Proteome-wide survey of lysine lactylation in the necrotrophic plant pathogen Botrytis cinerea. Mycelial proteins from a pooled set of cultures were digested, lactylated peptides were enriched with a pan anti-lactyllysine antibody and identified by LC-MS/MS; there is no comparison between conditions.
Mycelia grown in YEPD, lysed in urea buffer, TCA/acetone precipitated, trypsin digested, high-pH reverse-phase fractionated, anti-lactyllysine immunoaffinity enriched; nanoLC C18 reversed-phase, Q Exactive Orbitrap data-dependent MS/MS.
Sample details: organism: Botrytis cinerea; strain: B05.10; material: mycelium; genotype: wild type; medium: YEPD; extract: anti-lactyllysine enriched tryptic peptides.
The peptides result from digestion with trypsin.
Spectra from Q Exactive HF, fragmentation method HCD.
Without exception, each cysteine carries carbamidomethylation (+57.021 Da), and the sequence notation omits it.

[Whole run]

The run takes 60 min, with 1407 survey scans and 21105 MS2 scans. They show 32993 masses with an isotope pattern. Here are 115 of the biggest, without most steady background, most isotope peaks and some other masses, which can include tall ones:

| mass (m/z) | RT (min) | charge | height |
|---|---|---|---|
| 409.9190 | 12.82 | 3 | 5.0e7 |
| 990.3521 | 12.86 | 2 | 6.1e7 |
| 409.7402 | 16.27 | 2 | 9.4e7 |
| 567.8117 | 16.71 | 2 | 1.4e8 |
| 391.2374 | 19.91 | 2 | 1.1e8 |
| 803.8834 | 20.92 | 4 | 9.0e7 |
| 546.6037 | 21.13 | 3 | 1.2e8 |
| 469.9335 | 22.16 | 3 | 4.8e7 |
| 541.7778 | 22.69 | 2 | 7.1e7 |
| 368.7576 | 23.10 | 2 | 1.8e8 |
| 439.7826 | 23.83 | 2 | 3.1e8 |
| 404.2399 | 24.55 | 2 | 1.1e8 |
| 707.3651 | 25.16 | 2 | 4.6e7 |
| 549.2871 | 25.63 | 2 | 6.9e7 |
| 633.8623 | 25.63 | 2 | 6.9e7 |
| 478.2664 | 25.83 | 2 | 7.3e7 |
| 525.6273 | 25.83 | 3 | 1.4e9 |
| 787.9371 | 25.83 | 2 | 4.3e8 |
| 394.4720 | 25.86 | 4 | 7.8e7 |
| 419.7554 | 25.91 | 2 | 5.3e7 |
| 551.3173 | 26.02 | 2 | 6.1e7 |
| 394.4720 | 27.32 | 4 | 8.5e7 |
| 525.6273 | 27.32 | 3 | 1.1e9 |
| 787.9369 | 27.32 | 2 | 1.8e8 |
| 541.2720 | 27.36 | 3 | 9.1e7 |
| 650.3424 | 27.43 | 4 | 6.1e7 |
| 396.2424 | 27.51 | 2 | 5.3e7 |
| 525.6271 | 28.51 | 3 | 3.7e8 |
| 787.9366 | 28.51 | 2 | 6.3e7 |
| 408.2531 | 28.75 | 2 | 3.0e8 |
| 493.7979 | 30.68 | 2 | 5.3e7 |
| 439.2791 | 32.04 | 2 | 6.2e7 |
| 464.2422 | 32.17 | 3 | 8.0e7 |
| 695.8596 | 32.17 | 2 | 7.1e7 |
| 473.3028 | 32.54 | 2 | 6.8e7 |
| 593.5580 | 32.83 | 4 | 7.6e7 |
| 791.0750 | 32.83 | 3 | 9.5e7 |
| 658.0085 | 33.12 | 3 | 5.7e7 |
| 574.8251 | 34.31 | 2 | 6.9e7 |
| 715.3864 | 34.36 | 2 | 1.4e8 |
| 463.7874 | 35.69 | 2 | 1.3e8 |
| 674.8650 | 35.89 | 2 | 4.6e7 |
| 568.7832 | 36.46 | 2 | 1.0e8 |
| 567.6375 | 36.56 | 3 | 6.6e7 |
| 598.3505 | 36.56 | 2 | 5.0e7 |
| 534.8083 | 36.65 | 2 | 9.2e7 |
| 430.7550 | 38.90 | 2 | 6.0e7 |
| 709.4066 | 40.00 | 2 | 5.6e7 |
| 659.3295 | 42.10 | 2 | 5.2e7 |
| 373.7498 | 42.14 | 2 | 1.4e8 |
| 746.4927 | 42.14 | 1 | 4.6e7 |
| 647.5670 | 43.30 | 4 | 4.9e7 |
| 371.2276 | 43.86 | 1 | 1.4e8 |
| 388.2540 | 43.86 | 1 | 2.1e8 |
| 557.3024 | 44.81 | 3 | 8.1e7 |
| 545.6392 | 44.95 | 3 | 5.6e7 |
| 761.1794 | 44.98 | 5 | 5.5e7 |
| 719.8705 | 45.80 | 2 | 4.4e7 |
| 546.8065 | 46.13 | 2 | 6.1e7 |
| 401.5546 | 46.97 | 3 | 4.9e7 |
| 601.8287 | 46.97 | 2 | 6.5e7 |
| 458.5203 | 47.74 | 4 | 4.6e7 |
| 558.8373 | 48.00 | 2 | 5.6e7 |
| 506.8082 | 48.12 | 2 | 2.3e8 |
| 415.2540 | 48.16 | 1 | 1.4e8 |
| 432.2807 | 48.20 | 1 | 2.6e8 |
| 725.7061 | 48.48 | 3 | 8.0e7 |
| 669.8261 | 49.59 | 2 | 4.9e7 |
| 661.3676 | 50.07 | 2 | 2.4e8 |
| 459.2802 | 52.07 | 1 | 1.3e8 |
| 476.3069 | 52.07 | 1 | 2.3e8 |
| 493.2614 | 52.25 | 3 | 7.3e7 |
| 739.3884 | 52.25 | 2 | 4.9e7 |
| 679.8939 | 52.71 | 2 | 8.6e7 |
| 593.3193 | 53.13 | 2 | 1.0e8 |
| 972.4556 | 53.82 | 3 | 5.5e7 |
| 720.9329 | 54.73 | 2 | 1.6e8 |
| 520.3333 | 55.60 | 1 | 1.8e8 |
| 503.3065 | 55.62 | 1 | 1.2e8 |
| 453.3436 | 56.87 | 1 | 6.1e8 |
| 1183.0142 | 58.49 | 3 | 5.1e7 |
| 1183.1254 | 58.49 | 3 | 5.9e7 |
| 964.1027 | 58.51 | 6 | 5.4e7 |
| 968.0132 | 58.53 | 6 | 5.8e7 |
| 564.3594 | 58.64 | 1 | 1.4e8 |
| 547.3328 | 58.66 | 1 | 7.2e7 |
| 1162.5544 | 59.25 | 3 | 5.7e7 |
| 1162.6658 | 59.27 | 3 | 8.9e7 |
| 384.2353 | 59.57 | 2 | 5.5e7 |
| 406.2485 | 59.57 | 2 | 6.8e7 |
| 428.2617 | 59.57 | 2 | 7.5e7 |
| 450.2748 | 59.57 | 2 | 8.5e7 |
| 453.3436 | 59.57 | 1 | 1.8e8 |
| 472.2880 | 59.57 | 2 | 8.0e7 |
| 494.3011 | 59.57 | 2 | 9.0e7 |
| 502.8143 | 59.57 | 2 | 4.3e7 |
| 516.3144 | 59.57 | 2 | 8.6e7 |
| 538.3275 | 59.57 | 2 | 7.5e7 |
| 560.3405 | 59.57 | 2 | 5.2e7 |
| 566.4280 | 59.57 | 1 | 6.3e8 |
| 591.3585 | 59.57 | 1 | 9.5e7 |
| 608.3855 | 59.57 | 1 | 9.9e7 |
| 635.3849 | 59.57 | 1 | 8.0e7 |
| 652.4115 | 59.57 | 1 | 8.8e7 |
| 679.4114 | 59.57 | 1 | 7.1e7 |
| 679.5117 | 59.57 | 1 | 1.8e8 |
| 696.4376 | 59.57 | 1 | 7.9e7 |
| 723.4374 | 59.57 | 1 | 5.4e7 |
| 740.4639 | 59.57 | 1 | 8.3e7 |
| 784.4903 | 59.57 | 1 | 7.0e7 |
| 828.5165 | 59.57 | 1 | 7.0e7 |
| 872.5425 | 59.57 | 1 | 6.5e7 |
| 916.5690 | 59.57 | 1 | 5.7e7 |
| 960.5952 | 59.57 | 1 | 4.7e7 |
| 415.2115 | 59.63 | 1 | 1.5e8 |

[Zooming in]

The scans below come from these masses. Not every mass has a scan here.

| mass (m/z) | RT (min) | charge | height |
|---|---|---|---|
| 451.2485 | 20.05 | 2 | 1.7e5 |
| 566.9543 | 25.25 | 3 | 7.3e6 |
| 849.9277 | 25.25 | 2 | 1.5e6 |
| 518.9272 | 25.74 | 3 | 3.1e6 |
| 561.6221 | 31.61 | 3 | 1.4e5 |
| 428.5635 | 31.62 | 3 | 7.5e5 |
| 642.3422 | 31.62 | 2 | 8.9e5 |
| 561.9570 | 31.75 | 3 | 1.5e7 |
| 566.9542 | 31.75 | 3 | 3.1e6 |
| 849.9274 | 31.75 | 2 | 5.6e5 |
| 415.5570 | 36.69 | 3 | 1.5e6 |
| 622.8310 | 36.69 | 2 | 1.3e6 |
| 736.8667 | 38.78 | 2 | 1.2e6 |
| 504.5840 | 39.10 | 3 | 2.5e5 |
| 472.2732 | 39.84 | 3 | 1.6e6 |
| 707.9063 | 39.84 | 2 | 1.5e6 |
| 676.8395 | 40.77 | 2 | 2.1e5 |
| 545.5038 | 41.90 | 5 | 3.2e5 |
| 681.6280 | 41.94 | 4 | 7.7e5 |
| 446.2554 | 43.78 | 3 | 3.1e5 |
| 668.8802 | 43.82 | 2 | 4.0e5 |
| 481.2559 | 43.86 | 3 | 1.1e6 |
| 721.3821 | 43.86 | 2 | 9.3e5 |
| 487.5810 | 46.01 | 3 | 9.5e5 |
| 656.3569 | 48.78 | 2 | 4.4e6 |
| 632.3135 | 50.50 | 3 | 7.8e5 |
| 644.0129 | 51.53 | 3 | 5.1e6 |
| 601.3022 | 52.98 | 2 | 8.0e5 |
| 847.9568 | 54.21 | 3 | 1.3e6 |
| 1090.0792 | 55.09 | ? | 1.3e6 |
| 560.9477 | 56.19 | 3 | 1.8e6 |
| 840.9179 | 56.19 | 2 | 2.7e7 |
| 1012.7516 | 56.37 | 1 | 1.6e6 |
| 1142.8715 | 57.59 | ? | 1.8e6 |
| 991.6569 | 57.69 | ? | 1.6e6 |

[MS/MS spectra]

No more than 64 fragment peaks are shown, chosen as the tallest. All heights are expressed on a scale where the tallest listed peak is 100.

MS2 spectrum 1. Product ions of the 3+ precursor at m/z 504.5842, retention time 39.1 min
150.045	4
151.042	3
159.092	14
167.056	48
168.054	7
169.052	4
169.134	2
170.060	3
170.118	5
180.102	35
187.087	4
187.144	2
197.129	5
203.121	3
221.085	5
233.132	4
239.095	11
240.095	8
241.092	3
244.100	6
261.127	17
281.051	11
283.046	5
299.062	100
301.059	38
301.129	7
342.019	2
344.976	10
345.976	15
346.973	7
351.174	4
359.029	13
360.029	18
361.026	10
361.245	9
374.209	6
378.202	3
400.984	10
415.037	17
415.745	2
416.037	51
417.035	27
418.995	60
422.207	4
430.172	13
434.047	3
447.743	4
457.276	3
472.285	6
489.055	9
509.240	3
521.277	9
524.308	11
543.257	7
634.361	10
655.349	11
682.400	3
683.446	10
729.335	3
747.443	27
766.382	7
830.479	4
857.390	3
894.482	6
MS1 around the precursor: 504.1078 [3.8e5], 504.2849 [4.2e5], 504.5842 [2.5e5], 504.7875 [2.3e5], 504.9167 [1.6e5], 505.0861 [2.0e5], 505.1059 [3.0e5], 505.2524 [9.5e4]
Peaks accounted for: 361.245 (y2); 524.308 (y3); 655.349 (y4); 301.129 (b2); 430.172 (b3); 543.257 (b4); 729.335 (b5); 857.390 (b6); 766.382 (y5-NH3); 159.092 (W immonium)
Peptide call: YHEIWQMYK(hib)K
Match confidence: 35%
Competing matches: YHEIWQMYKK(hib), 5%; anything else, 60%
Same sequence; the site is what is uncertain.

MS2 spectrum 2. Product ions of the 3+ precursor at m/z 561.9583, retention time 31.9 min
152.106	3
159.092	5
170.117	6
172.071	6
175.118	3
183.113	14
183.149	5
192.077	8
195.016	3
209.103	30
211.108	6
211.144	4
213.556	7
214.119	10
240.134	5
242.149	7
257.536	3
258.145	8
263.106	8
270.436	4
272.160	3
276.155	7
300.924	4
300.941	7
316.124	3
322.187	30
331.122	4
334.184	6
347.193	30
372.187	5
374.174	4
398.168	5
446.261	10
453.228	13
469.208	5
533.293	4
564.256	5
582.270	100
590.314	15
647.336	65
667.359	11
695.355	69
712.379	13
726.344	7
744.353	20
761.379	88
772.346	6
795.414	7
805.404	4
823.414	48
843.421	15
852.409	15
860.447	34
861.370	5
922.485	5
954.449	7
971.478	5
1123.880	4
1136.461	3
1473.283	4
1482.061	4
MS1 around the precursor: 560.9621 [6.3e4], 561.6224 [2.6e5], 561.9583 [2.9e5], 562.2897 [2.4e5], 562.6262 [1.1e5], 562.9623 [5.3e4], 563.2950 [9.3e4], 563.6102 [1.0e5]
Peaks accounted for: 276.155 (y2); 347.193 (y3); 446.261 (y4); 533.293 (y5); 590.314 (y6); 647.336 (y7); 761.379 (y8); 860.447 (y9); 209.103 (b2); 322.187 (b3); 453.228 (b4); 582.270 (b5); 695.355 (b6); 823.414 (b7); 922.485 (b8); 258.145 (y2-H2O); 744.353 (y8-NH3); 372.187 (y8-H2O++); 843.421 (y9-NH3); 971.478 (y10-NH3); 564.256 (b5-H2O); 805.404 (b7-H2O); 667.359 (a6); 795.414 (a7); 172.071 (NG internal); 214.119 (VN internal); 242.149 (IQ internal); 316.124 (NGGS internal); 374.174 (LME internal)
Peptide call: AHLMEIQVNGGSVAEK via the M+1 peak
Match confidence: 99%
Competing matches: none found

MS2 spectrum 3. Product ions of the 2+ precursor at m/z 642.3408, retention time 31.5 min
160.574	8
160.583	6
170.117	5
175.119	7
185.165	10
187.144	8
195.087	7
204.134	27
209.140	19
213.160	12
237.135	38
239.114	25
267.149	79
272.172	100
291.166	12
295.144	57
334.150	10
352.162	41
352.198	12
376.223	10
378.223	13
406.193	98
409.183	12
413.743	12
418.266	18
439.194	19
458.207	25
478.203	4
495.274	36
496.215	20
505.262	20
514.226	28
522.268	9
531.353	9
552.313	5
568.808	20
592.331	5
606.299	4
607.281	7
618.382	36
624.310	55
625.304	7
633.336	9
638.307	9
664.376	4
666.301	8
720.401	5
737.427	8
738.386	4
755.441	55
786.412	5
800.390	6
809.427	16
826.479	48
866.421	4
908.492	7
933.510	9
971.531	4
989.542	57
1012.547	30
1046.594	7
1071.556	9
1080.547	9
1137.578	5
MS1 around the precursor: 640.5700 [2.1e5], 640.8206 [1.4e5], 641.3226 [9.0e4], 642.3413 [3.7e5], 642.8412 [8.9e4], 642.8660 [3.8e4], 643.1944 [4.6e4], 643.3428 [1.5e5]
Peaks accounted for: 204.134 (y2); 418.266 (y3); 531.353 (y4); 618.382 (y5); 755.441 (y6); 378.223 (y6++); 826.479 (y7); 413.743 (y7++); 989.542 (y8); 495.274 (y8++); 568.808 (y9++); 295.144 (b2); 458.207 (b3); 666.301 (b5); 866.421 (b7); 1080.547 (b8); 1137.578 (b9); 737.427 (y6-H2O); 971.531 (y8-H2O); 267.149 (a2); 638.307 (a5); 633.336 (precursor-H2O++); 552.313 (HSLK(hib) internal)
Peptide call: FFYAHSLK(hib)GK
Match confidence: 90%
Competing matches: none found

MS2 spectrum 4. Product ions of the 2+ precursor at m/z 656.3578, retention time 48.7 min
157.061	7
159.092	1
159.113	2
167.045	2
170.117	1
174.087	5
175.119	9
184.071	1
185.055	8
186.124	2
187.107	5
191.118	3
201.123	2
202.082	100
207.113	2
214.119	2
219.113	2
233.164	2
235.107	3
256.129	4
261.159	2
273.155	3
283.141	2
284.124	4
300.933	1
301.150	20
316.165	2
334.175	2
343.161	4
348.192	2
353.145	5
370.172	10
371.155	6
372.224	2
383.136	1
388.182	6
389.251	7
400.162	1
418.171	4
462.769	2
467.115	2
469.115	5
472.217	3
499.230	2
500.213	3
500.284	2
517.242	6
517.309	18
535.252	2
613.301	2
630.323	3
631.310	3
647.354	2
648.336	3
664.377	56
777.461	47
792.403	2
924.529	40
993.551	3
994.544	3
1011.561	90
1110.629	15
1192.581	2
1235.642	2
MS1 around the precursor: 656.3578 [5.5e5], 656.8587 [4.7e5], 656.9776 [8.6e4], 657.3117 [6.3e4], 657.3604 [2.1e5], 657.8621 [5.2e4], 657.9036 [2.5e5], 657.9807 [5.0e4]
Peaks accounted for: 175.119 (y1); 389.251 (y2); 517.309 (y3); 664.377 (y4); 777.461 (y5); 924.529 (y6); 462.769 (y6++); 1011.561 (y7); 1110.629 (y8); 202.082 (b2); 301.150 (b3); 388.182 (b4); 535.252 (b5); 648.336 (b6); 372.224 (y2-NH3); 500.284 (y3-NH3); 993.551 (y7-H2O); 994.544 (y7-NH3); 184.071 (b2-H2O); 185.055 (b2-NH3); 283.141 (b3-H2O); 284.124 (b3-NH3); 370.172 (b4-H2O); 371.155 (b4-NH3); 517.242 (b5-H2O); 630.323 (b6-H2O); 631.310 (b6-NH3); 174.087 (a2); 273.155 (a3); 647.354 (precursor-H2O++); 159.113 (VS-CO internal); 186.124 (NV-CO internal); 187.107 (VS internal); 207.113 (SF-CO internal); 214.119 (NV internal); 233.164 (FL-CO internal); 235.107 (SF internal); 261.159 (FL internal); 316.165 (VSF-H2O internal); 334.175 (VSF internal); 348.192 (SFL internal)
Peptide call: SNVSFLFQK(hib)R
Match confidence: 90%
Competing matches: none found

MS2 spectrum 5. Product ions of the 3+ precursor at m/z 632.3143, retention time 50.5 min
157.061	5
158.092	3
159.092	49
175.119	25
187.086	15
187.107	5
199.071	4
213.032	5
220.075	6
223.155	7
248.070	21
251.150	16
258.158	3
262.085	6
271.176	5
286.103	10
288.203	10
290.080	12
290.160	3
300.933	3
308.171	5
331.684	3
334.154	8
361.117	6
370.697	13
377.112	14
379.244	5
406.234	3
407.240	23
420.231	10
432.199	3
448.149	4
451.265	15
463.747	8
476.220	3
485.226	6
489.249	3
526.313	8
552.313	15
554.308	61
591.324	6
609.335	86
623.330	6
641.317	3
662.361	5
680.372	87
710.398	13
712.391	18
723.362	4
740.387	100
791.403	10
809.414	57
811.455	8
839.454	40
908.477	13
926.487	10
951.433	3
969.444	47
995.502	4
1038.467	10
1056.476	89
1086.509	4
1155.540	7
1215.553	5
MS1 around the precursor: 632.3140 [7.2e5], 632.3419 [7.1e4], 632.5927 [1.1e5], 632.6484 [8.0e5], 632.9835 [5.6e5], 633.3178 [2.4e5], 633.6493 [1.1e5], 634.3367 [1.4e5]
Peaks accounted for: 175.119 (y1); 288.203 (y2); 451.265 (y3); 552.313 (y4); 609.335 (y5); 680.372 (y6); 809.414 (y7); 969.444 (y8); 485.226 (y8++); 1056.476 (y9); 1155.540 (y10); 251.150 (b2); 308.171 (b3); 407.240 (b4); 554.308 (b5); 740.387 (b6); 370.697 (b6++); 839.454 (b7); 420.231 (b7++); 926.487 (b8); 463.747 (b8++); 1086.509 (b9); 1215.553 (b10); 158.092 (y1-NH3); 271.176 (y2-NH3); 591.324 (y5-H2O); 662.361 (y6-H2O); 331.684 (y6-H2O++); 791.403 (y7-H2O); 951.433 (y8-H2O); 476.220 (y8-H2O++); 1038.467 (y9-H2O); 290.160 (b3-H2O); 908.477 (b8-H2O); 223.155 (a2); 379.244 (a4); 526.313 (a5); 712.391 (a6); 811.455 (a7); 187.107 (VS internal); 220.075 (SC-CO internal); 248.070 (SC internal); 262.085 (CE-CO internal); 290.080 (CE internal); 334.154 (FW internal); 361.117 (CEA internal); 377.112 (SCE internal); 448.149 (SCEA internal); 159.092 (W immonium)
Peptide call: HLGVFWVSCEAGTYIR
Match confidence: 99%
Competing matches: none found

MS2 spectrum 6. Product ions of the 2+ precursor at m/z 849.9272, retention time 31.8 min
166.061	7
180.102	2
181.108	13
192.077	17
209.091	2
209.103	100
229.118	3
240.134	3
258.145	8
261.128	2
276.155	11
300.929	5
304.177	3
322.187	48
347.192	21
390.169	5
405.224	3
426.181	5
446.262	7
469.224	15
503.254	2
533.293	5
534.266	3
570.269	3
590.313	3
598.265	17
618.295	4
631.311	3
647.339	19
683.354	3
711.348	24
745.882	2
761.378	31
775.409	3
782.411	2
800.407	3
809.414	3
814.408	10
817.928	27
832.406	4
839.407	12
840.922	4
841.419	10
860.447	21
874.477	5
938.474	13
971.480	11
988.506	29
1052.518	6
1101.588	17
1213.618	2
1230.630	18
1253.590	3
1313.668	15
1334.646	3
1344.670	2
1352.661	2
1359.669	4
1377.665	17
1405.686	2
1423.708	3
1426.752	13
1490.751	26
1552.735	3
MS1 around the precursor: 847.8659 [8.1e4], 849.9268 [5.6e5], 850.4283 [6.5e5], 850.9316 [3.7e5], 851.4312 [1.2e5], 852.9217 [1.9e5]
Peaks accounted for: 276.155 (y2); 347.192 (y3); 446.262 (y4); 533.293 (y5); 590.313 (y6); 647.339 (y7); 761.378 (y8); 860.447 (y9); 988.506 (y10); 1101.588 (y11); 1230.630 (y12); 1377.665 (y13); 1490.751 (y14); 745.882 (y14++); 814.408 (y15++); 209.103 (b2); 322.187 (b3); 469.224 (b4); 598.265 (b5); 711.348 (b6); 839.407 (b7); 938.474 (b8); 1052.518 (b9); 1253.590 (b12); 1352.661 (b13); 1423.708 (b14); 1552.735 (b15); 258.145 (y2-H2O); 971.480 (y10-NH3); 1313.668 (y13-CH4SO); 1426.752 (y14-CH4SO); 782.411 (y15-CH4SO++); 304.177 (b3-H2O); 405.224 (b4-CH4SO); 534.266 (b5-CH4SO); 775.409 (b7-CH4SO); 874.477 (b8-CH4SO); 618.295 (b12-H2O++); 1334.646 (b13-H2O); 1405.686 (b14-H2O); 181.108 (a2); 570.269 (a5); 683.354 (a6); 817.928 (precursor-CH4SO++); 840.922 (precursor-H2O++); 841.419 (precursor-NH3++); 261.128 (LM(ox) internal); 390.169 (LM(ox)E internal); 503.254 (LM(ox)EI internal)
Peptide call: AHLM(ox)EIQVNGGSVAEK
Match confidence: 99%
Competing matches: none found

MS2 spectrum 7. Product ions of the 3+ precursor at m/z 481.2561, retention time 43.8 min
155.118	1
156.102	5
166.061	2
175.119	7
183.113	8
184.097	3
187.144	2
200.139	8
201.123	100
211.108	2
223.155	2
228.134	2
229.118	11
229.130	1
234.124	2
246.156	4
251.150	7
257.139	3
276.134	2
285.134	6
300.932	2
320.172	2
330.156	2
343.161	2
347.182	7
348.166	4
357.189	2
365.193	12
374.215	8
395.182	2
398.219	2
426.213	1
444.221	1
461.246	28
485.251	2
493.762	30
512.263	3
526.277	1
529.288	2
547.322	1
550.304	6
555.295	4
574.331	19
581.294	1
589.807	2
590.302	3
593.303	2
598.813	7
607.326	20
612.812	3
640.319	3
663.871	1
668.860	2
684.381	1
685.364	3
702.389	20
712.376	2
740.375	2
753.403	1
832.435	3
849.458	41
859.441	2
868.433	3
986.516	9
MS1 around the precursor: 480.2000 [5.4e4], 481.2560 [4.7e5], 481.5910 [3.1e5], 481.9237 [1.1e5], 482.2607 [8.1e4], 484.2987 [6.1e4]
Peaks accounted for: 175.119 (y1); 246.156 (y2); 374.215 (y3); 461.246 (y4); 574.331 (y5); 702.389 (y6); 849.458 (y7); 986.516 (y8); 493.762 (y8++); 550.304 (y9++); 607.326 (y10++); 663.871 (y11++); 229.118 (b2); 343.161 (b3); 593.303 (b5); 740.375 (b6); 868.433 (b7); 229.130 (y2-NH3); 357.189 (y3-NH3); 444.221 (y4-NH3); 684.381 (y6-H2O); 685.364 (y6-NH3); 832.435 (y7-NH3); 485.251 (y8-NH3++); 211.108 (b2-H2O); 589.807 (b10-H2O++); 201.123 (a2); 712.376 (a6); 200.139 (LN-CO internal); 223.155 (LH-CO internal); 228.134 (LN internal); 251.150 (LH internal); 257.139 (HF-CO internal); 276.134 (FQ internal); 285.134 (HF internal); 365.193 (NLH internal); 398.219 (LHF internal); 512.263 (NLHF internal); 526.277 (LHFQ internal)
Peptide call: DLNLHFQLSQAR
Match confidence: 99%
Competing matches: none found

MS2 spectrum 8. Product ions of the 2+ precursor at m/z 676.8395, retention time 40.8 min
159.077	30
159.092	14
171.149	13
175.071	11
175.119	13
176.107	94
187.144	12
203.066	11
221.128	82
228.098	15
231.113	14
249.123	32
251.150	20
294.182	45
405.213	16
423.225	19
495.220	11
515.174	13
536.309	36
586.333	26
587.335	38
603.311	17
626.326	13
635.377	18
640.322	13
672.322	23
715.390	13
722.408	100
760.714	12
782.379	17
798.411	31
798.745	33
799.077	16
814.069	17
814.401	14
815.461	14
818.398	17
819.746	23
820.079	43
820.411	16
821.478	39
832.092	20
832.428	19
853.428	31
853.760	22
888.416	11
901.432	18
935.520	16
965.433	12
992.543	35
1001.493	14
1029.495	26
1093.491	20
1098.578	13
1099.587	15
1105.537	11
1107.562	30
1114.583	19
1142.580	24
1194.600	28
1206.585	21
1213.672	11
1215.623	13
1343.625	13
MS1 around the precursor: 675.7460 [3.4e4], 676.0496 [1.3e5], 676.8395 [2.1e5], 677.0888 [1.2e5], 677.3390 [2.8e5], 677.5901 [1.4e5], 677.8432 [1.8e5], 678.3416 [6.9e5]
Peaks accounted for: 294.182 (y2); 423.225 (y3); 536.309 (y4); 635.377 (y5); 722.408 (y6); 821.478 (y7); 935.520 (y8); 992.543 (y9); 1107.562 (y10); 1194.600 (y11); 159.077 (b2); 405.213 (y3-H2O); 228.098 (b3-H2O); 515.174 (b6-NH3)
Peptide call: ASSDGNVSVLEFK
Match confidence: 99%
Competing matches: none found

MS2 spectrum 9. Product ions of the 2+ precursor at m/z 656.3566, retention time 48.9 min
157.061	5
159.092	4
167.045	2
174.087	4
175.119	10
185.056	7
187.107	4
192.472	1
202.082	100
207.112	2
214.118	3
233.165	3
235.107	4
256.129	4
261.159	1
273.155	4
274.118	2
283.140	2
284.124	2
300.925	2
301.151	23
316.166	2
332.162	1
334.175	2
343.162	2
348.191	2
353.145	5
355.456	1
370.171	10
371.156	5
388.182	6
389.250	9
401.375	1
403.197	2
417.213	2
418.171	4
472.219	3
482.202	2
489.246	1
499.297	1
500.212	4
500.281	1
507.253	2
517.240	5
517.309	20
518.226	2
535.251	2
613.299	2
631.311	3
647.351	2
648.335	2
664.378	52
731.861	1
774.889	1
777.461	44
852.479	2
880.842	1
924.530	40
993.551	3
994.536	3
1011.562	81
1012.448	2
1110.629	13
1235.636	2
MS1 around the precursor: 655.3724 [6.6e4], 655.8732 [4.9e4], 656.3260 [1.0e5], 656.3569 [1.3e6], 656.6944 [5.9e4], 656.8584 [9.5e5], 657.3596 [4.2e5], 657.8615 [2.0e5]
The same precursor as scan 4 and at about the same time. Shared peaks include scan 4's y1, y2, y3, y4, y5, y6, y7 and y8.
Peaks accounted for: 175.119 (y1); 389.250 (y2); 517.309 (y3); 664.378 (y4); 777.461 (y5); 924.530 (y6); 1011.562 (y7); 1110.629 (y8); 202.082 (b2); 301.151 (b3); 388.182 (b4); 535.251 (b5); 648.335 (b6); 499.297 (y3-H2O); 500.281 (y3-NH3); 993.551 (y7-H2O); 994.536 (y7-NH3); 185.056 (b2-NH3); 283.140 (b3-H2O); 284.124 (b3-NH3); 370.171 (b4-H2O); 371.156 (b4-NH3); 517.240 (b5-H2O); 518.226 (b5-NH3); 631.311 (b6-NH3); 174.087 (a2); 273.155 (a3); 507.253 (a5); 647.351 (precursor-H2O++); 187.107 (VS internal); 207.112 (SF-CO internal); 214.118 (NV internal); 233.165 (FL-CO internal); 235.107 (SF internal); 261.159 (FL internal); 316.166 (VSF-H2O internal); 334.175 (VSF internal); 348.191 (SFL internal)
Peptide call: SNVSFLFQK(hib)R
Match confidence: 90%
Competing matches: none found

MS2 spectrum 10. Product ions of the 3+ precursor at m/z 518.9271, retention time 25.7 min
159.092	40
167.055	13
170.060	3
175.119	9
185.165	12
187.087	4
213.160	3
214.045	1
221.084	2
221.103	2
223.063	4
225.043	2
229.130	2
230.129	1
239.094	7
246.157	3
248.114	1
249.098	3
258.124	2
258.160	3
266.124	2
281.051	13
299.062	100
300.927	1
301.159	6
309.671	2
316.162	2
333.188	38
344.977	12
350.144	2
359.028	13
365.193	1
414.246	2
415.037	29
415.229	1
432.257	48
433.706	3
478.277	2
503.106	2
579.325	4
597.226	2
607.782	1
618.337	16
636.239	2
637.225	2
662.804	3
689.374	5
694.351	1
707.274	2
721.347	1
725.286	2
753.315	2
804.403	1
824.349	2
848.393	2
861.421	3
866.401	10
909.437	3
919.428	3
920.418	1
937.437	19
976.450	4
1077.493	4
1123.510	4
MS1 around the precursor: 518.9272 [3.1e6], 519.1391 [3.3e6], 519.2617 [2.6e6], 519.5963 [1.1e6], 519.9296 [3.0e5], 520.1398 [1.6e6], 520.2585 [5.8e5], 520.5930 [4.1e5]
Peaks accounted for: 175.119 (y1); 246.157 (y2); 333.188 (y3); 432.257 (y4); 618.337 (y5); 309.671 (y5++); 689.374 (y6); 804.403 (y7); 861.421 (y8); 976.450 (y9); 1077.493 (y10); 607.782 (y11++); 721.347 (y13++); 213.160 (b2); 478.277 (b4); 579.325 (b5); 694.351 (b6); 866.401 (b8); 433.706 (b8++); 937.437 (b9); 1123.510 (b10); 229.130 (y2-NH3); 316.162 (y3-NH3); 414.246 (y4-H2O); 415.229 (y4-NH3); 301.159 (y5-NH3++); 662.804 (y12-H2O++); 848.393 (b8-H2O); 919.428 (b9-H2O); 920.418 (b9-NH3); 185.165 (a2); 909.437 (a9); 230.129 (AW-CO internal); 258.124 (AW internal); 266.124 (QH internal); 365.193 (VQH internal); 159.092 (W immonium)
Peptide call: IVQHTN(deam)GDAWVSAR
Match confidence: 99%
Competing matches: none found

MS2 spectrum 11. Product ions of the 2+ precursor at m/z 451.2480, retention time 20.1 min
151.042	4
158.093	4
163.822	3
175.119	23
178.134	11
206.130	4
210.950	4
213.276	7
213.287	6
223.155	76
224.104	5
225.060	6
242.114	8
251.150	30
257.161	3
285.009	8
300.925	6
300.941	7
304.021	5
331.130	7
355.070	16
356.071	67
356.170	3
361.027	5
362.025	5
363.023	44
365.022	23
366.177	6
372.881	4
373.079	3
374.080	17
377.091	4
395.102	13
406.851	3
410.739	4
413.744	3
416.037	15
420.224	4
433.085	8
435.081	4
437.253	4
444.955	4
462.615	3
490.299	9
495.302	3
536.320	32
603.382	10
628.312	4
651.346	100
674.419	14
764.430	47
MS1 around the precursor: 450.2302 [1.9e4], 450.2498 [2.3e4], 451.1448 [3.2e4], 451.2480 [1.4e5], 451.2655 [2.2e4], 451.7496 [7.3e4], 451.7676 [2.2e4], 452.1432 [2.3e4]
Peaks accounted for: 175.119 (y1); 437.253 (y3); 536.320 (y4); 651.346 (y5); 764.430 (y6); 251.150 (b2); 366.177 (b3); 628.312 (b5); 158.093 (y1-NH3); 257.161 (y2-NH3); 420.224 (y3-NH3); 223.155 (a2)
Peptide call: HIDVYVR
Match confidence: 95%
Competing matches: none found

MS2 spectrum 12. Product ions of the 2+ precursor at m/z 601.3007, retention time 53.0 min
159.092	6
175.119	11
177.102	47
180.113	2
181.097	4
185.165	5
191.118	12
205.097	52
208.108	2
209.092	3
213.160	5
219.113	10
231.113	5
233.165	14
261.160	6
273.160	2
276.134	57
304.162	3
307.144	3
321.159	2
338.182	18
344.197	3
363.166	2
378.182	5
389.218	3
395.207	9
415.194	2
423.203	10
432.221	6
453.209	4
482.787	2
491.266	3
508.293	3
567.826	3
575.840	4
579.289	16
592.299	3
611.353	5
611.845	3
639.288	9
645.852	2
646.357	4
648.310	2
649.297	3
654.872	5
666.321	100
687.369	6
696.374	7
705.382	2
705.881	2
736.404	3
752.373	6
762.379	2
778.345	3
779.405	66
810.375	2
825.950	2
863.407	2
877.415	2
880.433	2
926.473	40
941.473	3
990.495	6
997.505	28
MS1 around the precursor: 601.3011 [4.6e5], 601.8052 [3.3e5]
Peaks accounted for: 175.119 (y1); 304.162 (y2); 432.221 (y3); 579.289 (y4); 666.321 (y5); 779.405 (y6); 926.473 (y7); 997.505 (y8); 205.097 (b2); 276.134 (b3); 423.203 (b4); 415.194 (y3-NH3); 648.310 (y5-H2O); 649.297 (y5-NH3); 762.379 (y6-NH3); 752.373 (b7-H2O); 880.433 (b8-H2O); 177.102 (a2); 395.207 (a4); 592.299 (precursor-H2O++); 191.118 (FA-CO internal); 219.113 (FA internal); 233.165 (FI-CO internal); 261.160 (FI internal); 363.166 (SFQ internal)
Peptide call: GFAFISFQER
Match confidence: 90%
Competing matches: none found

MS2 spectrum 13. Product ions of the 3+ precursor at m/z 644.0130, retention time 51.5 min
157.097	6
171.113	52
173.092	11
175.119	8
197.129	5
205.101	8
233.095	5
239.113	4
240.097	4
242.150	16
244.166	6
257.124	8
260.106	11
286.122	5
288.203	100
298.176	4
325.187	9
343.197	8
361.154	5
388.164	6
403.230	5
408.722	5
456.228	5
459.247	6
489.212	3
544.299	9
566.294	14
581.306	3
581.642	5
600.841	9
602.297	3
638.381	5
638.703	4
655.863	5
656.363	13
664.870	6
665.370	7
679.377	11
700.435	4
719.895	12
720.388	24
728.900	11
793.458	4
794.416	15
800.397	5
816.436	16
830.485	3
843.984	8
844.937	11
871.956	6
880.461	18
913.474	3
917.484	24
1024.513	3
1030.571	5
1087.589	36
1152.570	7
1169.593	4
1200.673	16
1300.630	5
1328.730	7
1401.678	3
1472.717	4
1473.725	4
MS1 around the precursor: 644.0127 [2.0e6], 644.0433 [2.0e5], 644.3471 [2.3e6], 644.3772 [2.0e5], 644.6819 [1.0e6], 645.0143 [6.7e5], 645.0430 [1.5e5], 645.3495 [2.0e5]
Peaks accounted for: 175.119 (y1); 288.203 (y2); 403.230 (y3); 566.294 (y4); 679.377 (y5); 816.436 (y6); 408.722 (y6++); 917.484 (y7); 459.247 (y7++); 1030.571 (y8); 1087.589 (y9); 544.299 (y9++); 1200.673 (y10); 600.841 (y10++); 1328.730 (y11); 664.870 (y11++); 728.900 (y12++); 794.416 (y13++); 844.937 (y14++); 880.461 (y15++); 171.113 (b2); 242.150 (b3); 343.197 (b4); 602.297 (b6); 655.863 (y11-H2O++); 656.363 (y11-NH3++); 719.895 (y12-H2O++); 720.388 (y12-NH3++); 871.956 (y15-NH3++); 325.187 (b4-H2O); 456.228 (b5-H2O); 173.092 (AT internal); 205.101 (TM-CO internal); 233.095 (TM internal); 239.113 (TH internal); 257.124 (QQ internal); 260.106 (MQ internal); 361.154 (TMQ internal); 388.164 (MQQ internal); 489.212 (TMQQ internal); 665.370 (y11++ M+1)
Peptide call: GIATMQQLGITHIYDLR
Match confidence: 99%
Competing matches: none found

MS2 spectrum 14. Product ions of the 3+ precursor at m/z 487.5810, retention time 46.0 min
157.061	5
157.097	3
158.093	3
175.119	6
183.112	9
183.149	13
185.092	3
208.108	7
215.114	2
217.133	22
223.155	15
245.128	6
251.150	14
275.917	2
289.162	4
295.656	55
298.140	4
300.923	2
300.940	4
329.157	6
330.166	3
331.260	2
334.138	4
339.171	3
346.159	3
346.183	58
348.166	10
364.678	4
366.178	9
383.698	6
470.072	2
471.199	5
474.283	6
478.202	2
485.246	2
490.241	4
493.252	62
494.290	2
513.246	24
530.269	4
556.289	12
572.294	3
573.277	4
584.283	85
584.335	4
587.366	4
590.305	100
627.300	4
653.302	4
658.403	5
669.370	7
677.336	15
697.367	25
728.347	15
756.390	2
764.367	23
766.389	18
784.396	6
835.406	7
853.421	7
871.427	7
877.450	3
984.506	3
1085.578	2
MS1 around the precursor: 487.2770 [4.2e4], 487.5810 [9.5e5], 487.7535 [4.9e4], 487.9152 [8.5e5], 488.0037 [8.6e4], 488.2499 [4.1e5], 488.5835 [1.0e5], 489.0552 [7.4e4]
Peaks accounted for: 175.119 (y1); 289.162 (y3); 346.183 (y4); 493.252 (y5); 590.305 (y6); 295.656 (y6++); 677.336 (y7); 339.171 (y7++); 764.367 (y8); 877.450 (y9); 251.150 (b2); 366.178 (b3); 513.246 (b4); 584.283 (b5); 697.367 (b6); 784.396 (b7); 871.427 (b8); 158.093 (y1-NH3); 215.114 (y2-NH3); 329.157 (y4-NH3); 573.277 (y6-NH3); 330.166 (y7-H2O++); 348.166 (b3-H2O); 766.389 (b7-H2O); 383.698 (b7-H2O++); 853.421 (b8-H2O); 223.155 (a2); 556.289 (a5); 669.370 (a6); 157.097 (SP-CO internal); 185.092 (SP internal); 217.133 (PF-CO internal); 245.128 (PF internal); 334.138 (DFA internal)
Peptide call: HIDFALSSPFGGGR
Match confidence: 99%
Competing matches: none found

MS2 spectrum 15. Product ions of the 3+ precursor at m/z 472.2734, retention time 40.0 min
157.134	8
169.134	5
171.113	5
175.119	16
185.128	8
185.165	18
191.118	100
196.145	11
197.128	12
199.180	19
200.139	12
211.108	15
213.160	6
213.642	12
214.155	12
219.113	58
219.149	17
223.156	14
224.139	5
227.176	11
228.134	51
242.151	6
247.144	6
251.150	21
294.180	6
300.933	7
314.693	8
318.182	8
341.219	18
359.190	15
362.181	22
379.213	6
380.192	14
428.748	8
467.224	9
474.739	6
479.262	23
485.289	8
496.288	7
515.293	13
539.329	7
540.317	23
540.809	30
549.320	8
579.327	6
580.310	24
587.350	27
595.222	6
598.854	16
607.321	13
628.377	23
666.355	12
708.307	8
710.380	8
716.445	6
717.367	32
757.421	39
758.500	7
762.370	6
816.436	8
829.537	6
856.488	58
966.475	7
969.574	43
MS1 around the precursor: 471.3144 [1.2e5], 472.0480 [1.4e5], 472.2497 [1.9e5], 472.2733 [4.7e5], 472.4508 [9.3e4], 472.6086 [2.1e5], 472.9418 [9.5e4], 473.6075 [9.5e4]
Peaks accounted for: 359.190 (y3); 515.293 (y4); 628.377 (y5); 314.693 (y5++); 757.421 (y6); 379.213 (y6++); 856.488 (y7); 428.748 (y7++); 969.574 (y8); 485.289 (y8++); 549.320 (y9++); 598.854 (y10++); 219.113 (b2); 318.182 (b3); 540.317 (y9-H2O++); 540.809 (y9-NH3++); 191.118 (a2); 185.165 (IV-CO internal); 200.139 (VQ-CO internal); 213.160 (IV internal); 214.155 (QI-CO internal); 219.149 (FV-CO internal); 228.134 (VQ internal); 242.151 (QI internal); 247.144 (FV internal); 341.219 (VQI internal); 496.288 (EIRP internal)
Peptide call: AFVQIVEIRPDK
Match confidence: 99%
Competing matches: none found

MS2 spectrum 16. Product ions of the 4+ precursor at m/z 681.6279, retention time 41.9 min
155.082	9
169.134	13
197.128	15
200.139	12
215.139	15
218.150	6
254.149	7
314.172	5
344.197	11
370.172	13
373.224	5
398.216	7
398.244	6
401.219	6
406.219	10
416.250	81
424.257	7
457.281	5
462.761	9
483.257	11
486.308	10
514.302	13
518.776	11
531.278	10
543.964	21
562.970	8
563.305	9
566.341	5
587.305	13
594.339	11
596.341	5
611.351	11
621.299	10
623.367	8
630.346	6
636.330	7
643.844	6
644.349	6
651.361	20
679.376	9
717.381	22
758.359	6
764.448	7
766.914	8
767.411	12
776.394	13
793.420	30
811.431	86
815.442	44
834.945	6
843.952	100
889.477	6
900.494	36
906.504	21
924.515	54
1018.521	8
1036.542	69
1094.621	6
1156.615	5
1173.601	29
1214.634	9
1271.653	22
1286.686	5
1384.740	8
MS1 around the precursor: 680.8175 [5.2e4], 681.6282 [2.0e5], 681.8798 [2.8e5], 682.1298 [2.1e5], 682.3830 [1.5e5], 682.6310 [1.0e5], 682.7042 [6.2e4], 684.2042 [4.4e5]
Peaks accounted for: 218.150 (y2); 416.250 (y4); 531.278 (y5); 630.346 (y6); 767.411 (y7); 1036.542 (y10); 518.776 (y10++); 1173.601 (y11); 587.305 (y11++); 1286.686 (y12); 643.844 (y12++); 717.381 (y13++); 766.914 (y14++); 815.442 (y15++); 543.964 (y15+++); 843.952 (y16++); 562.970 (y16+++); 900.494 (y17++); 314.172 (b3); 811.431 (b8); 406.219 (b8++); 924.515 (b9); 462.761 (b9++); 1094.621 (b11); 596.341 (b12++); 200.139 (y2-H2O); 398.244 (y4-H2O); 834.945 (y16-H2O++); 424.257 (b4-H2O); 679.376 (b7-H2O); 793.420 (b8-H2O); 906.504 (b9-H2O); 215.139 (a2); 155.082 (GP internal); 169.134 (PV-CO internal); 197.128 (PV internal); 254.149 (GPV internal); 344.197 (PVF internal); 370.172 (PSAN internal); 398.216 (FIH internal); 401.219 (GPVF internal); 457.281 (PVFI internal); 483.257 (PSANI internal); 594.339 (PVFIH internal); 621.299 (PTAHVD internal); 563.305 (y16+++ M+1); 644.349 (y12++ M+1)
Peptide call: ELAKPSANILGPVFIHPTAHVDPTAK
Match confidence: 99%
Competing matches: none found

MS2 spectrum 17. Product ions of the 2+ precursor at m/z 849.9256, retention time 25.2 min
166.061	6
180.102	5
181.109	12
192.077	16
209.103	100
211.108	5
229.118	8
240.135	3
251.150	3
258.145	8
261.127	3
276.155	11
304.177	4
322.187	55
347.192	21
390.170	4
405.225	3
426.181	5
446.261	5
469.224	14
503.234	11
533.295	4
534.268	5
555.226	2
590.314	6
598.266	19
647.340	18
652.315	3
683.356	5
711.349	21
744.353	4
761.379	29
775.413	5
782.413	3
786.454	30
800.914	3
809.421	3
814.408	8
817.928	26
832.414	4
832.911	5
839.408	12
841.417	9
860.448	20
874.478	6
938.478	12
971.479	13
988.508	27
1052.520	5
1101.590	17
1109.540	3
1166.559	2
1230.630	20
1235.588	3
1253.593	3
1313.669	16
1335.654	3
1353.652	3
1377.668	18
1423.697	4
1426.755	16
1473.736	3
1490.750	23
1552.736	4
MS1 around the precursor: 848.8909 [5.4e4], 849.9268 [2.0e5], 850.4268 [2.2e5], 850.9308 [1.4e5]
Same precursor as scan 6, but 7 min earlier. The peaks in common include scan 6's y8, y9, y10, y11, y12, y13, y14 and y15++.
Peaks accounted for: 276.155 (y2); 347.192 (y3); 446.261 (y4); 533.295 (y5); 590.314 (y6); 647.340 (y7); 761.379 (y8); 860.448 (y9); 988.508 (y10); 1101.590 (y11); 1230.630 (y12); 1377.668 (y13); 1490.750 (y14); 814.408 (y15++); 209.103 (b2); 322.187 (b3); 469.224 (b4); 598.266 (b5); 711.349 (b6); 839.408 (b7); 938.478 (b8); 1052.520 (b9); 1109.540 (b10); 1166.559 (b11); 1253.593 (b12); 1423.697 (b14); 1552.736 (b15); 258.145 (y2-H2O); 744.353 (y8-NH3); 971.479 (y10-NH3); 1313.669 (y13-CH4SO); 1426.755 (y14-CH4SO); 1473.736 (y14-NH3); 782.413 (y15-CH4SO++); 304.177 (b3-H2O); 405.225 (b4-CH4SO); 534.268 (b5-CH4SO); 775.413 (b7-CH4SO); 874.478 (b8-CH4SO); 1235.588 (b12-H2O); 181.109 (a2); 683.356 (a6); 817.928 (precursor-CH4SO++); 841.417 (precursor-NH3++); 251.150 (HL internal); 261.127 (LM(ox) internal); 390.170 (LM(ox)E internal)
Peptide call: AHLM(ox)EIQVNGGSVAEK
Match confidence: 99%
Competing matches: none found

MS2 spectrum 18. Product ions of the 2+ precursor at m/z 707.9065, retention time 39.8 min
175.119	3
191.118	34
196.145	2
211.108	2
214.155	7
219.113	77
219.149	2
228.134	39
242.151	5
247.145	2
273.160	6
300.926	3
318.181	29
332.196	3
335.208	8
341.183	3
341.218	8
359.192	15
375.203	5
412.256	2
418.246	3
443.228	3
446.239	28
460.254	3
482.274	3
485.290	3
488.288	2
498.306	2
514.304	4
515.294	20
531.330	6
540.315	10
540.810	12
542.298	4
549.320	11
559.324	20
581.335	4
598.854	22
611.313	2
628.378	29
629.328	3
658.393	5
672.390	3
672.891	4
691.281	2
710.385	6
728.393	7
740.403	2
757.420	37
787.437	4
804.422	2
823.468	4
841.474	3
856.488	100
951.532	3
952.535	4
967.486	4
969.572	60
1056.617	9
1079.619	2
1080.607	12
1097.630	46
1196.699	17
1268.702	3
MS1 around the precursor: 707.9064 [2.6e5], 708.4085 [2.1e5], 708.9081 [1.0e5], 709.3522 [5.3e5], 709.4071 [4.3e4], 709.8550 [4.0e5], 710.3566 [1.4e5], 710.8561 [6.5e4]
Same neutral mass as scan 15, in a different charge state and at about the same time. The peaks in common include scan 15's y4, y5, y6, y7, y8, y8++, y9++ and y10++.
Peaks accounted for: 359.192 (y3); 515.294 (y4); 628.378 (y5); 757.420 (y6); 856.488 (y7); 969.572 (y8); 485.290 (y8++); 1097.630 (y9); 549.320 (y9++); 1196.699 (y10); 598.854 (y10++); 672.390 (y11++); 219.113 (b2); 318.181 (b3); 446.239 (b4); 559.324 (b5); 658.393 (b6); 787.437 (b7); 1056.617 (b9); 1268.702 (b11); 341.183 (y3-H2O); 1079.619 (y9-H2O); 1080.607 (y9-NH3); 540.315 (y9-H2O++); 540.810 (y9-NH3++); 542.298 (b5-NH3); 191.118 (a2); 418.246 (a4); 531.330 (a5); 214.155 (QI-CO internal); 219.149 (FV-CO internal); 228.134 (VQ internal); 242.151 (QI internal); 247.145 (FV internal); 341.218 (VQI internal); 375.203 (FVQ internal); 482.274 (IRPD internal); 488.288 (FVQI internal); 498.306 (VEIR internal); 672.891 (y11++ M+1)
Peptide call: AFVQIVEIRPDK
Match confidence: 99%
Competing matches: none found

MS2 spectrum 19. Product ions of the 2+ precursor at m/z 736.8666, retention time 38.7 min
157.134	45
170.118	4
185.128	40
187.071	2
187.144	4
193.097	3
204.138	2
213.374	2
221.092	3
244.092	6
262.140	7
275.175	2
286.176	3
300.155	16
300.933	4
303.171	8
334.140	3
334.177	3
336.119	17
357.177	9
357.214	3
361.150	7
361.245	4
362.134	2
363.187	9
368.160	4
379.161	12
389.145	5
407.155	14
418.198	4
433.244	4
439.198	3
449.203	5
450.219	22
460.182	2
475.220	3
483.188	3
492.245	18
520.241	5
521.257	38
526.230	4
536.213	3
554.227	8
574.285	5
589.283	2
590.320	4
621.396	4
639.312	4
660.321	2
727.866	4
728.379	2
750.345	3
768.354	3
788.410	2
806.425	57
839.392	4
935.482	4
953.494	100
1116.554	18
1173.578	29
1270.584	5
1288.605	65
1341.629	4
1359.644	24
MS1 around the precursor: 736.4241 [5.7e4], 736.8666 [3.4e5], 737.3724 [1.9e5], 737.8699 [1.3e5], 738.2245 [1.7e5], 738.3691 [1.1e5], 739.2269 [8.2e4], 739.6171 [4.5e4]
Peaks accounted for: 262.140 (y2); 363.187 (y3); 450.219 (y4); 521.257 (y5); 806.425 (y7); 953.494 (y8); 1116.554 (y9); 1173.578 (y10); 1288.605 (y11); 1359.644 (y12); 185.128 (b2); 300.155 (b3); 357.177 (b4); 520.241 (b5); 788.410 (y7-H2O); 935.482 (y8-H2O); 1270.584 (y11-H2O); 1341.629 (y12-H2O); 157.134 (a2); 492.245 (a5); 727.866 (precursor-H2O++); 187.071 (AD internal); 193.097 (GY-CO internal); 221.092 (GY internal); 244.092 (ADG internal); 286.176 (AK(hib) internal); 336.119 (DGY internal); 357.214 (AK(hib)A internal); 368.160 (GYF internal); 407.155 (ADGY internal); 433.244 (FAK(hib) internal); 439.198 (GYFA internal); 483.188 (DGYF internal)
Peptide call: IADGYFAK(hib)ASTDK
Match confidence: 90%
Competing matches: none found

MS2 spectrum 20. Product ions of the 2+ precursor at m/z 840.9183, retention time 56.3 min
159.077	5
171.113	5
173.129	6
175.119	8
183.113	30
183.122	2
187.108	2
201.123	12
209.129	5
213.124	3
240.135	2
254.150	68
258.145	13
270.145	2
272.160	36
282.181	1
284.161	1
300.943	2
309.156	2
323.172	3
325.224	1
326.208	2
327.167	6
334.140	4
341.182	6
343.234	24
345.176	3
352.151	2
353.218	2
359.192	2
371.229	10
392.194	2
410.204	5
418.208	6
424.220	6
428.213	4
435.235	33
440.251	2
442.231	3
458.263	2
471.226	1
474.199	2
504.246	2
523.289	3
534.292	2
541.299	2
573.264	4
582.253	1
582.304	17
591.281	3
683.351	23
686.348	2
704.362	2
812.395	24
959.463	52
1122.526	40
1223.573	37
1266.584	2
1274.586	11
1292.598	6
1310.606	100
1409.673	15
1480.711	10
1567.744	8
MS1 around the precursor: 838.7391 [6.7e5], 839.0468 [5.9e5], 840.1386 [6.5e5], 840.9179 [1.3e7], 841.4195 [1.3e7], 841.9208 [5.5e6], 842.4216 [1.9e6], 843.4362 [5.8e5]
Peaks accounted for: 175.119 (y1); 435.235 (y3); 582.304 (y4); 683.351 (y5); 812.395 (y6); 959.463 (y7); 1122.526 (y8); 1223.573 (y9); 1310.606 (y10); 1409.673 (y11); 1480.711 (y12); 1567.744 (y13); 201.123 (b2); 272.160 (b3); 371.229 (b4); 458.263 (b5); 418.208 (y3-NH3); 471.226 (y7-H2O++); 1292.598 (y10-H2O); 183.113 (b2-H2O); 254.150 (b3-H2O); 353.218 (b4-H2O); 440.251 (b5-H2O); 541.299 (b6-H2O); 704.362 (b7-H2O); 173.129 (a2); 343.234 (a4); 159.077 (SA internal); 171.113 (AV internal); 187.108 (VS internal); 240.135 (SAV-H2O internal); 258.145 (SAV internal); 334.140 (STY-H2O internal); 345.176 (SAVS internal); 352.151 (STY internal); 359.192 (AVST internal)
Peptide call: ISAVSTYFETFPYR
Match confidence: 99%
Competing matches: none found

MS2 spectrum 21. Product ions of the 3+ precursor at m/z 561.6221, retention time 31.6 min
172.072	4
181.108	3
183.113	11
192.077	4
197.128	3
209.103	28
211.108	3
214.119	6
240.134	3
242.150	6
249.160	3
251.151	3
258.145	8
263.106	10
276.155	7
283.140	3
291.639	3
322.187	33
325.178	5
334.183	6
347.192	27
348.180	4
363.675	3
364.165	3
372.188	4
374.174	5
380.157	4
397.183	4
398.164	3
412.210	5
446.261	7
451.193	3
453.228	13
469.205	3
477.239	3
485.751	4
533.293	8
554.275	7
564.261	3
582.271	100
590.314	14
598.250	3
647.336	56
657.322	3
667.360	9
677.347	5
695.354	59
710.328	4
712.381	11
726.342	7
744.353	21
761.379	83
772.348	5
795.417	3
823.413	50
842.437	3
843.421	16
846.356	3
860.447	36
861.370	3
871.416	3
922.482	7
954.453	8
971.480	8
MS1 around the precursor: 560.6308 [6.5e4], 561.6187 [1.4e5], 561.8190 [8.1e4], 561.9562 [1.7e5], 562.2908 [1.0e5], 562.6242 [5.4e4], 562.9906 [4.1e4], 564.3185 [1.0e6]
Against scan 17, the neutral mass is about 15.99 Da lighter. Recurring here: that scan's y2, y3, y4, y5, y6, y7, y8 and y9. Moved by the same mass: scan 17's b4 to 453.228, b5 to 582.271, b6 to 695.354, b7 to 823.413, b8 to 922.482.
Peaks accounted for: 276.155 (y2); 347.192 (y3); 446.261 (y4); 533.293 (y5); 590.314 (y6); 647.336 (y7); 761.379 (y8); 860.447 (y9); 209.103 (b2); 322.187 (b3); 453.228 (b4); 582.271 (b5); 291.639 (b5++); 695.354 (b6); 348.180 (b6++); 823.413 (b7); 412.210 (b7++); 922.482 (b8); 258.145 (y2-H2O); 744.353 (y8-NH3); 372.188 (y8-H2O++); 842.437 (y9-H2O); 843.421 (y9-NH3); 971.480 (y10-NH3); 485.751 (y10-H2O++); 564.261 (b5-H2O); 677.347 (b6-H2O); 181.108 (a2); 554.275 (a5); 667.360 (a6); 795.417 (a7); 172.072 (NG internal); 214.119 (VN internal); 242.150 (IQ internal); 251.151 (HL internal); 374.174 (LME internal)
Peptide call: AHLMEIQVNGGSVAEK
Match confidence: 99%
Competing matches: none found

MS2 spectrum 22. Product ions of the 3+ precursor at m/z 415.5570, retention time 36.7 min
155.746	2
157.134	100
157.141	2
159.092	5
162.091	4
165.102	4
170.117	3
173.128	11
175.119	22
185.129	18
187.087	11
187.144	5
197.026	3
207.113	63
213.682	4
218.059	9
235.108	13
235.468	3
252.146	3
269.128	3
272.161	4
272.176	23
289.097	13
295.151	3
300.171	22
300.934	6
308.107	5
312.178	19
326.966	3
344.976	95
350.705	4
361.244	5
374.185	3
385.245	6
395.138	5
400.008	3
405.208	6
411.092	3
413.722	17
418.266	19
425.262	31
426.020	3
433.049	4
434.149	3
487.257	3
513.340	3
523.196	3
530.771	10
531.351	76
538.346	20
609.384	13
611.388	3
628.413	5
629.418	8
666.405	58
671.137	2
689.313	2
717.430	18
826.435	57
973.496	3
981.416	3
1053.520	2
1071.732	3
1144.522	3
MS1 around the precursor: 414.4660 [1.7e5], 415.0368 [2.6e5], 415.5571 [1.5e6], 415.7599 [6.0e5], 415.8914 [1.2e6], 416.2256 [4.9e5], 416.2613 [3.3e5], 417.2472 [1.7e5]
Peaks accounted for: 175.119 (y1); 312.178 (y2); 425.262 (y3); 538.346 (y4); 609.384 (y5); 666.405 (y6); 826.435 (y7); 413.722 (y7++); 973.496 (y8); 487.257 (y8++); 530.771 (y9++); 185.129 (b2); 272.161 (b3); 295.151 (y2-NH3); 405.208 (y7-NH3++); 689.313 (b7-H2O); 157.134 (a2); 207.113 (SF-CO internal); 218.059 (CG internal); 235.108 (SF internal); 289.097 (CGA internal); 308.107 (FC internal); 395.138 (SFC internal)
Peptide call: AISFCGAILHR
Match confidence: 99%
Competing matches: none found

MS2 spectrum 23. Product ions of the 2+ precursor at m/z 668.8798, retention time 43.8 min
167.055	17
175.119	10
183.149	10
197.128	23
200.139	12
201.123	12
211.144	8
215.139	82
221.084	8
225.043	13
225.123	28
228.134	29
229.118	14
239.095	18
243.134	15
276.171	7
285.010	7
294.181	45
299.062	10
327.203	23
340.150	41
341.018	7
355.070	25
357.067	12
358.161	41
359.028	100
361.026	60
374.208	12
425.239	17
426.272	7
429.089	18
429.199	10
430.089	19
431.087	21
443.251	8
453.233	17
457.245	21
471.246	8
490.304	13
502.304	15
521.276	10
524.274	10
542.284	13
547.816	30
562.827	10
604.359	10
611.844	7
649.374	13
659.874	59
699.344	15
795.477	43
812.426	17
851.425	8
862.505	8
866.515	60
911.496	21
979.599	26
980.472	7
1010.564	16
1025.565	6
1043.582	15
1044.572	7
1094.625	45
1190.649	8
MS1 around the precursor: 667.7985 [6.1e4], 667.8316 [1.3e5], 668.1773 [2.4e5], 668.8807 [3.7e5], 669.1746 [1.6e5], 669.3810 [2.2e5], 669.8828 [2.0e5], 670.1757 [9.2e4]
Peaks accounted for: 294.181 (y2); 457.245 (y3); 795.477 (y6); 866.515 (y7); 979.599 (y8); 490.304 (y8++); 1094.625 (y9); 547.816 (y9++); 604.359 (y10++); 243.134 (b2); 358.161 (b3); 471.246 (b4); 542.284 (b5); 1043.582 (b9); 1190.649 (b10); 276.171 (y2-H2O); 225.123 (b2-H2O); 340.150 (b3-H2O); 453.233 (b4-H2O); 524.274 (b5-H2O); 862.505 (b8-H2O); 1025.565 (b9-H2O); 215.139 (a2); 443.251 (a4); 659.874 (precursor-H2O++); 183.149 (PI-CO internal); 200.139 (AK internal); 201.123 (LD-CO internal); 211.144 (PI internal); 229.118 (LD internal); 374.208 (PIY internal); 502.304 (KPIY internal); 521.276 (PIYF internal)
Peptide call: ELDLAKPIYFK
Match confidence: 99%
Competing matches: none found

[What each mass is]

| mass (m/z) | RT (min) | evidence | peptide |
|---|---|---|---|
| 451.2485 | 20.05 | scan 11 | HIDVYVR |
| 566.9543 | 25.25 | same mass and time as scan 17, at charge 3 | AHLM(ox)EIQVNGGSVAEK |
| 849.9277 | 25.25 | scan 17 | AHLM(ox)EIQVNGGSVAEK |
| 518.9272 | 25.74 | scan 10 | IVQHTN(deam)GDAWVSAR |
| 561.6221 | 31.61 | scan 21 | AHLMEIQVNGGSVAEK |
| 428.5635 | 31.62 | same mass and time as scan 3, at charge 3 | FFYAHSLK(hib)GK |
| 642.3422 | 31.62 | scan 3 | FFYAHSLK(hib)GK |
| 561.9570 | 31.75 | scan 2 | AHLMEIQVNGGSVAEK via the M+1 peak |
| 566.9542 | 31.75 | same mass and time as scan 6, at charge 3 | AHLM(ox)EIQVNGGSVAEK |
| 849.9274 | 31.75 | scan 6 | AHLM(ox)EIQVNGGSVAEK |
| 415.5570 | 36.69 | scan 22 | AISFCGAILHR |
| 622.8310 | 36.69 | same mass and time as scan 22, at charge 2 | AISFCGAILHR |
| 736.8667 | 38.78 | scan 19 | IADGYFAK(hib)ASTDK |
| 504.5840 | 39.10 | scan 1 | YHEIWQMYK(hib)K (only a guess) |
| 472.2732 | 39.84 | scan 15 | AFVQIVEIRPDK |
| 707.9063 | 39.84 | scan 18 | AFVQIVEIRPDK |
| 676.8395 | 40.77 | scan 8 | ASSDGNVSVLEFK |
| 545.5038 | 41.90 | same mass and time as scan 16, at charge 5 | ELAKPSANILGPVFIHPTAHVDPTAK |
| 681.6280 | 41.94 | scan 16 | ELAKPSANILGPVFIHPTAHVDPTAK |
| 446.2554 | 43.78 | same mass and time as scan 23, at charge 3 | ELDLAKPIYFK |
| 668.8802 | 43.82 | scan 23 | ELDLAKPIYFK |
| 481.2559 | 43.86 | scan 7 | DLNLHFQLSQAR |
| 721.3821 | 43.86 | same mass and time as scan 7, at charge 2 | DLNLHFQLSQAR |
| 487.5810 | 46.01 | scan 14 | HIDFALSSPFGGGR |
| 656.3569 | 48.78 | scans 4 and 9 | SNVSFLFQK(hib)R |
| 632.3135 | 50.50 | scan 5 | HLGVFWVSCEAGTYIR |
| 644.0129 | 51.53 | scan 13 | GIATMQQLGITHIYDLR |
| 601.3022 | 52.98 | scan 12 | GFAFISFQER |
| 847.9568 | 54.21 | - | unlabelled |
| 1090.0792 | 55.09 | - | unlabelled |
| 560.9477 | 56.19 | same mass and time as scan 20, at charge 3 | ISAVSTYFETFPYR |
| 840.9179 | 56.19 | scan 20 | ISAVSTYFETFPYR |
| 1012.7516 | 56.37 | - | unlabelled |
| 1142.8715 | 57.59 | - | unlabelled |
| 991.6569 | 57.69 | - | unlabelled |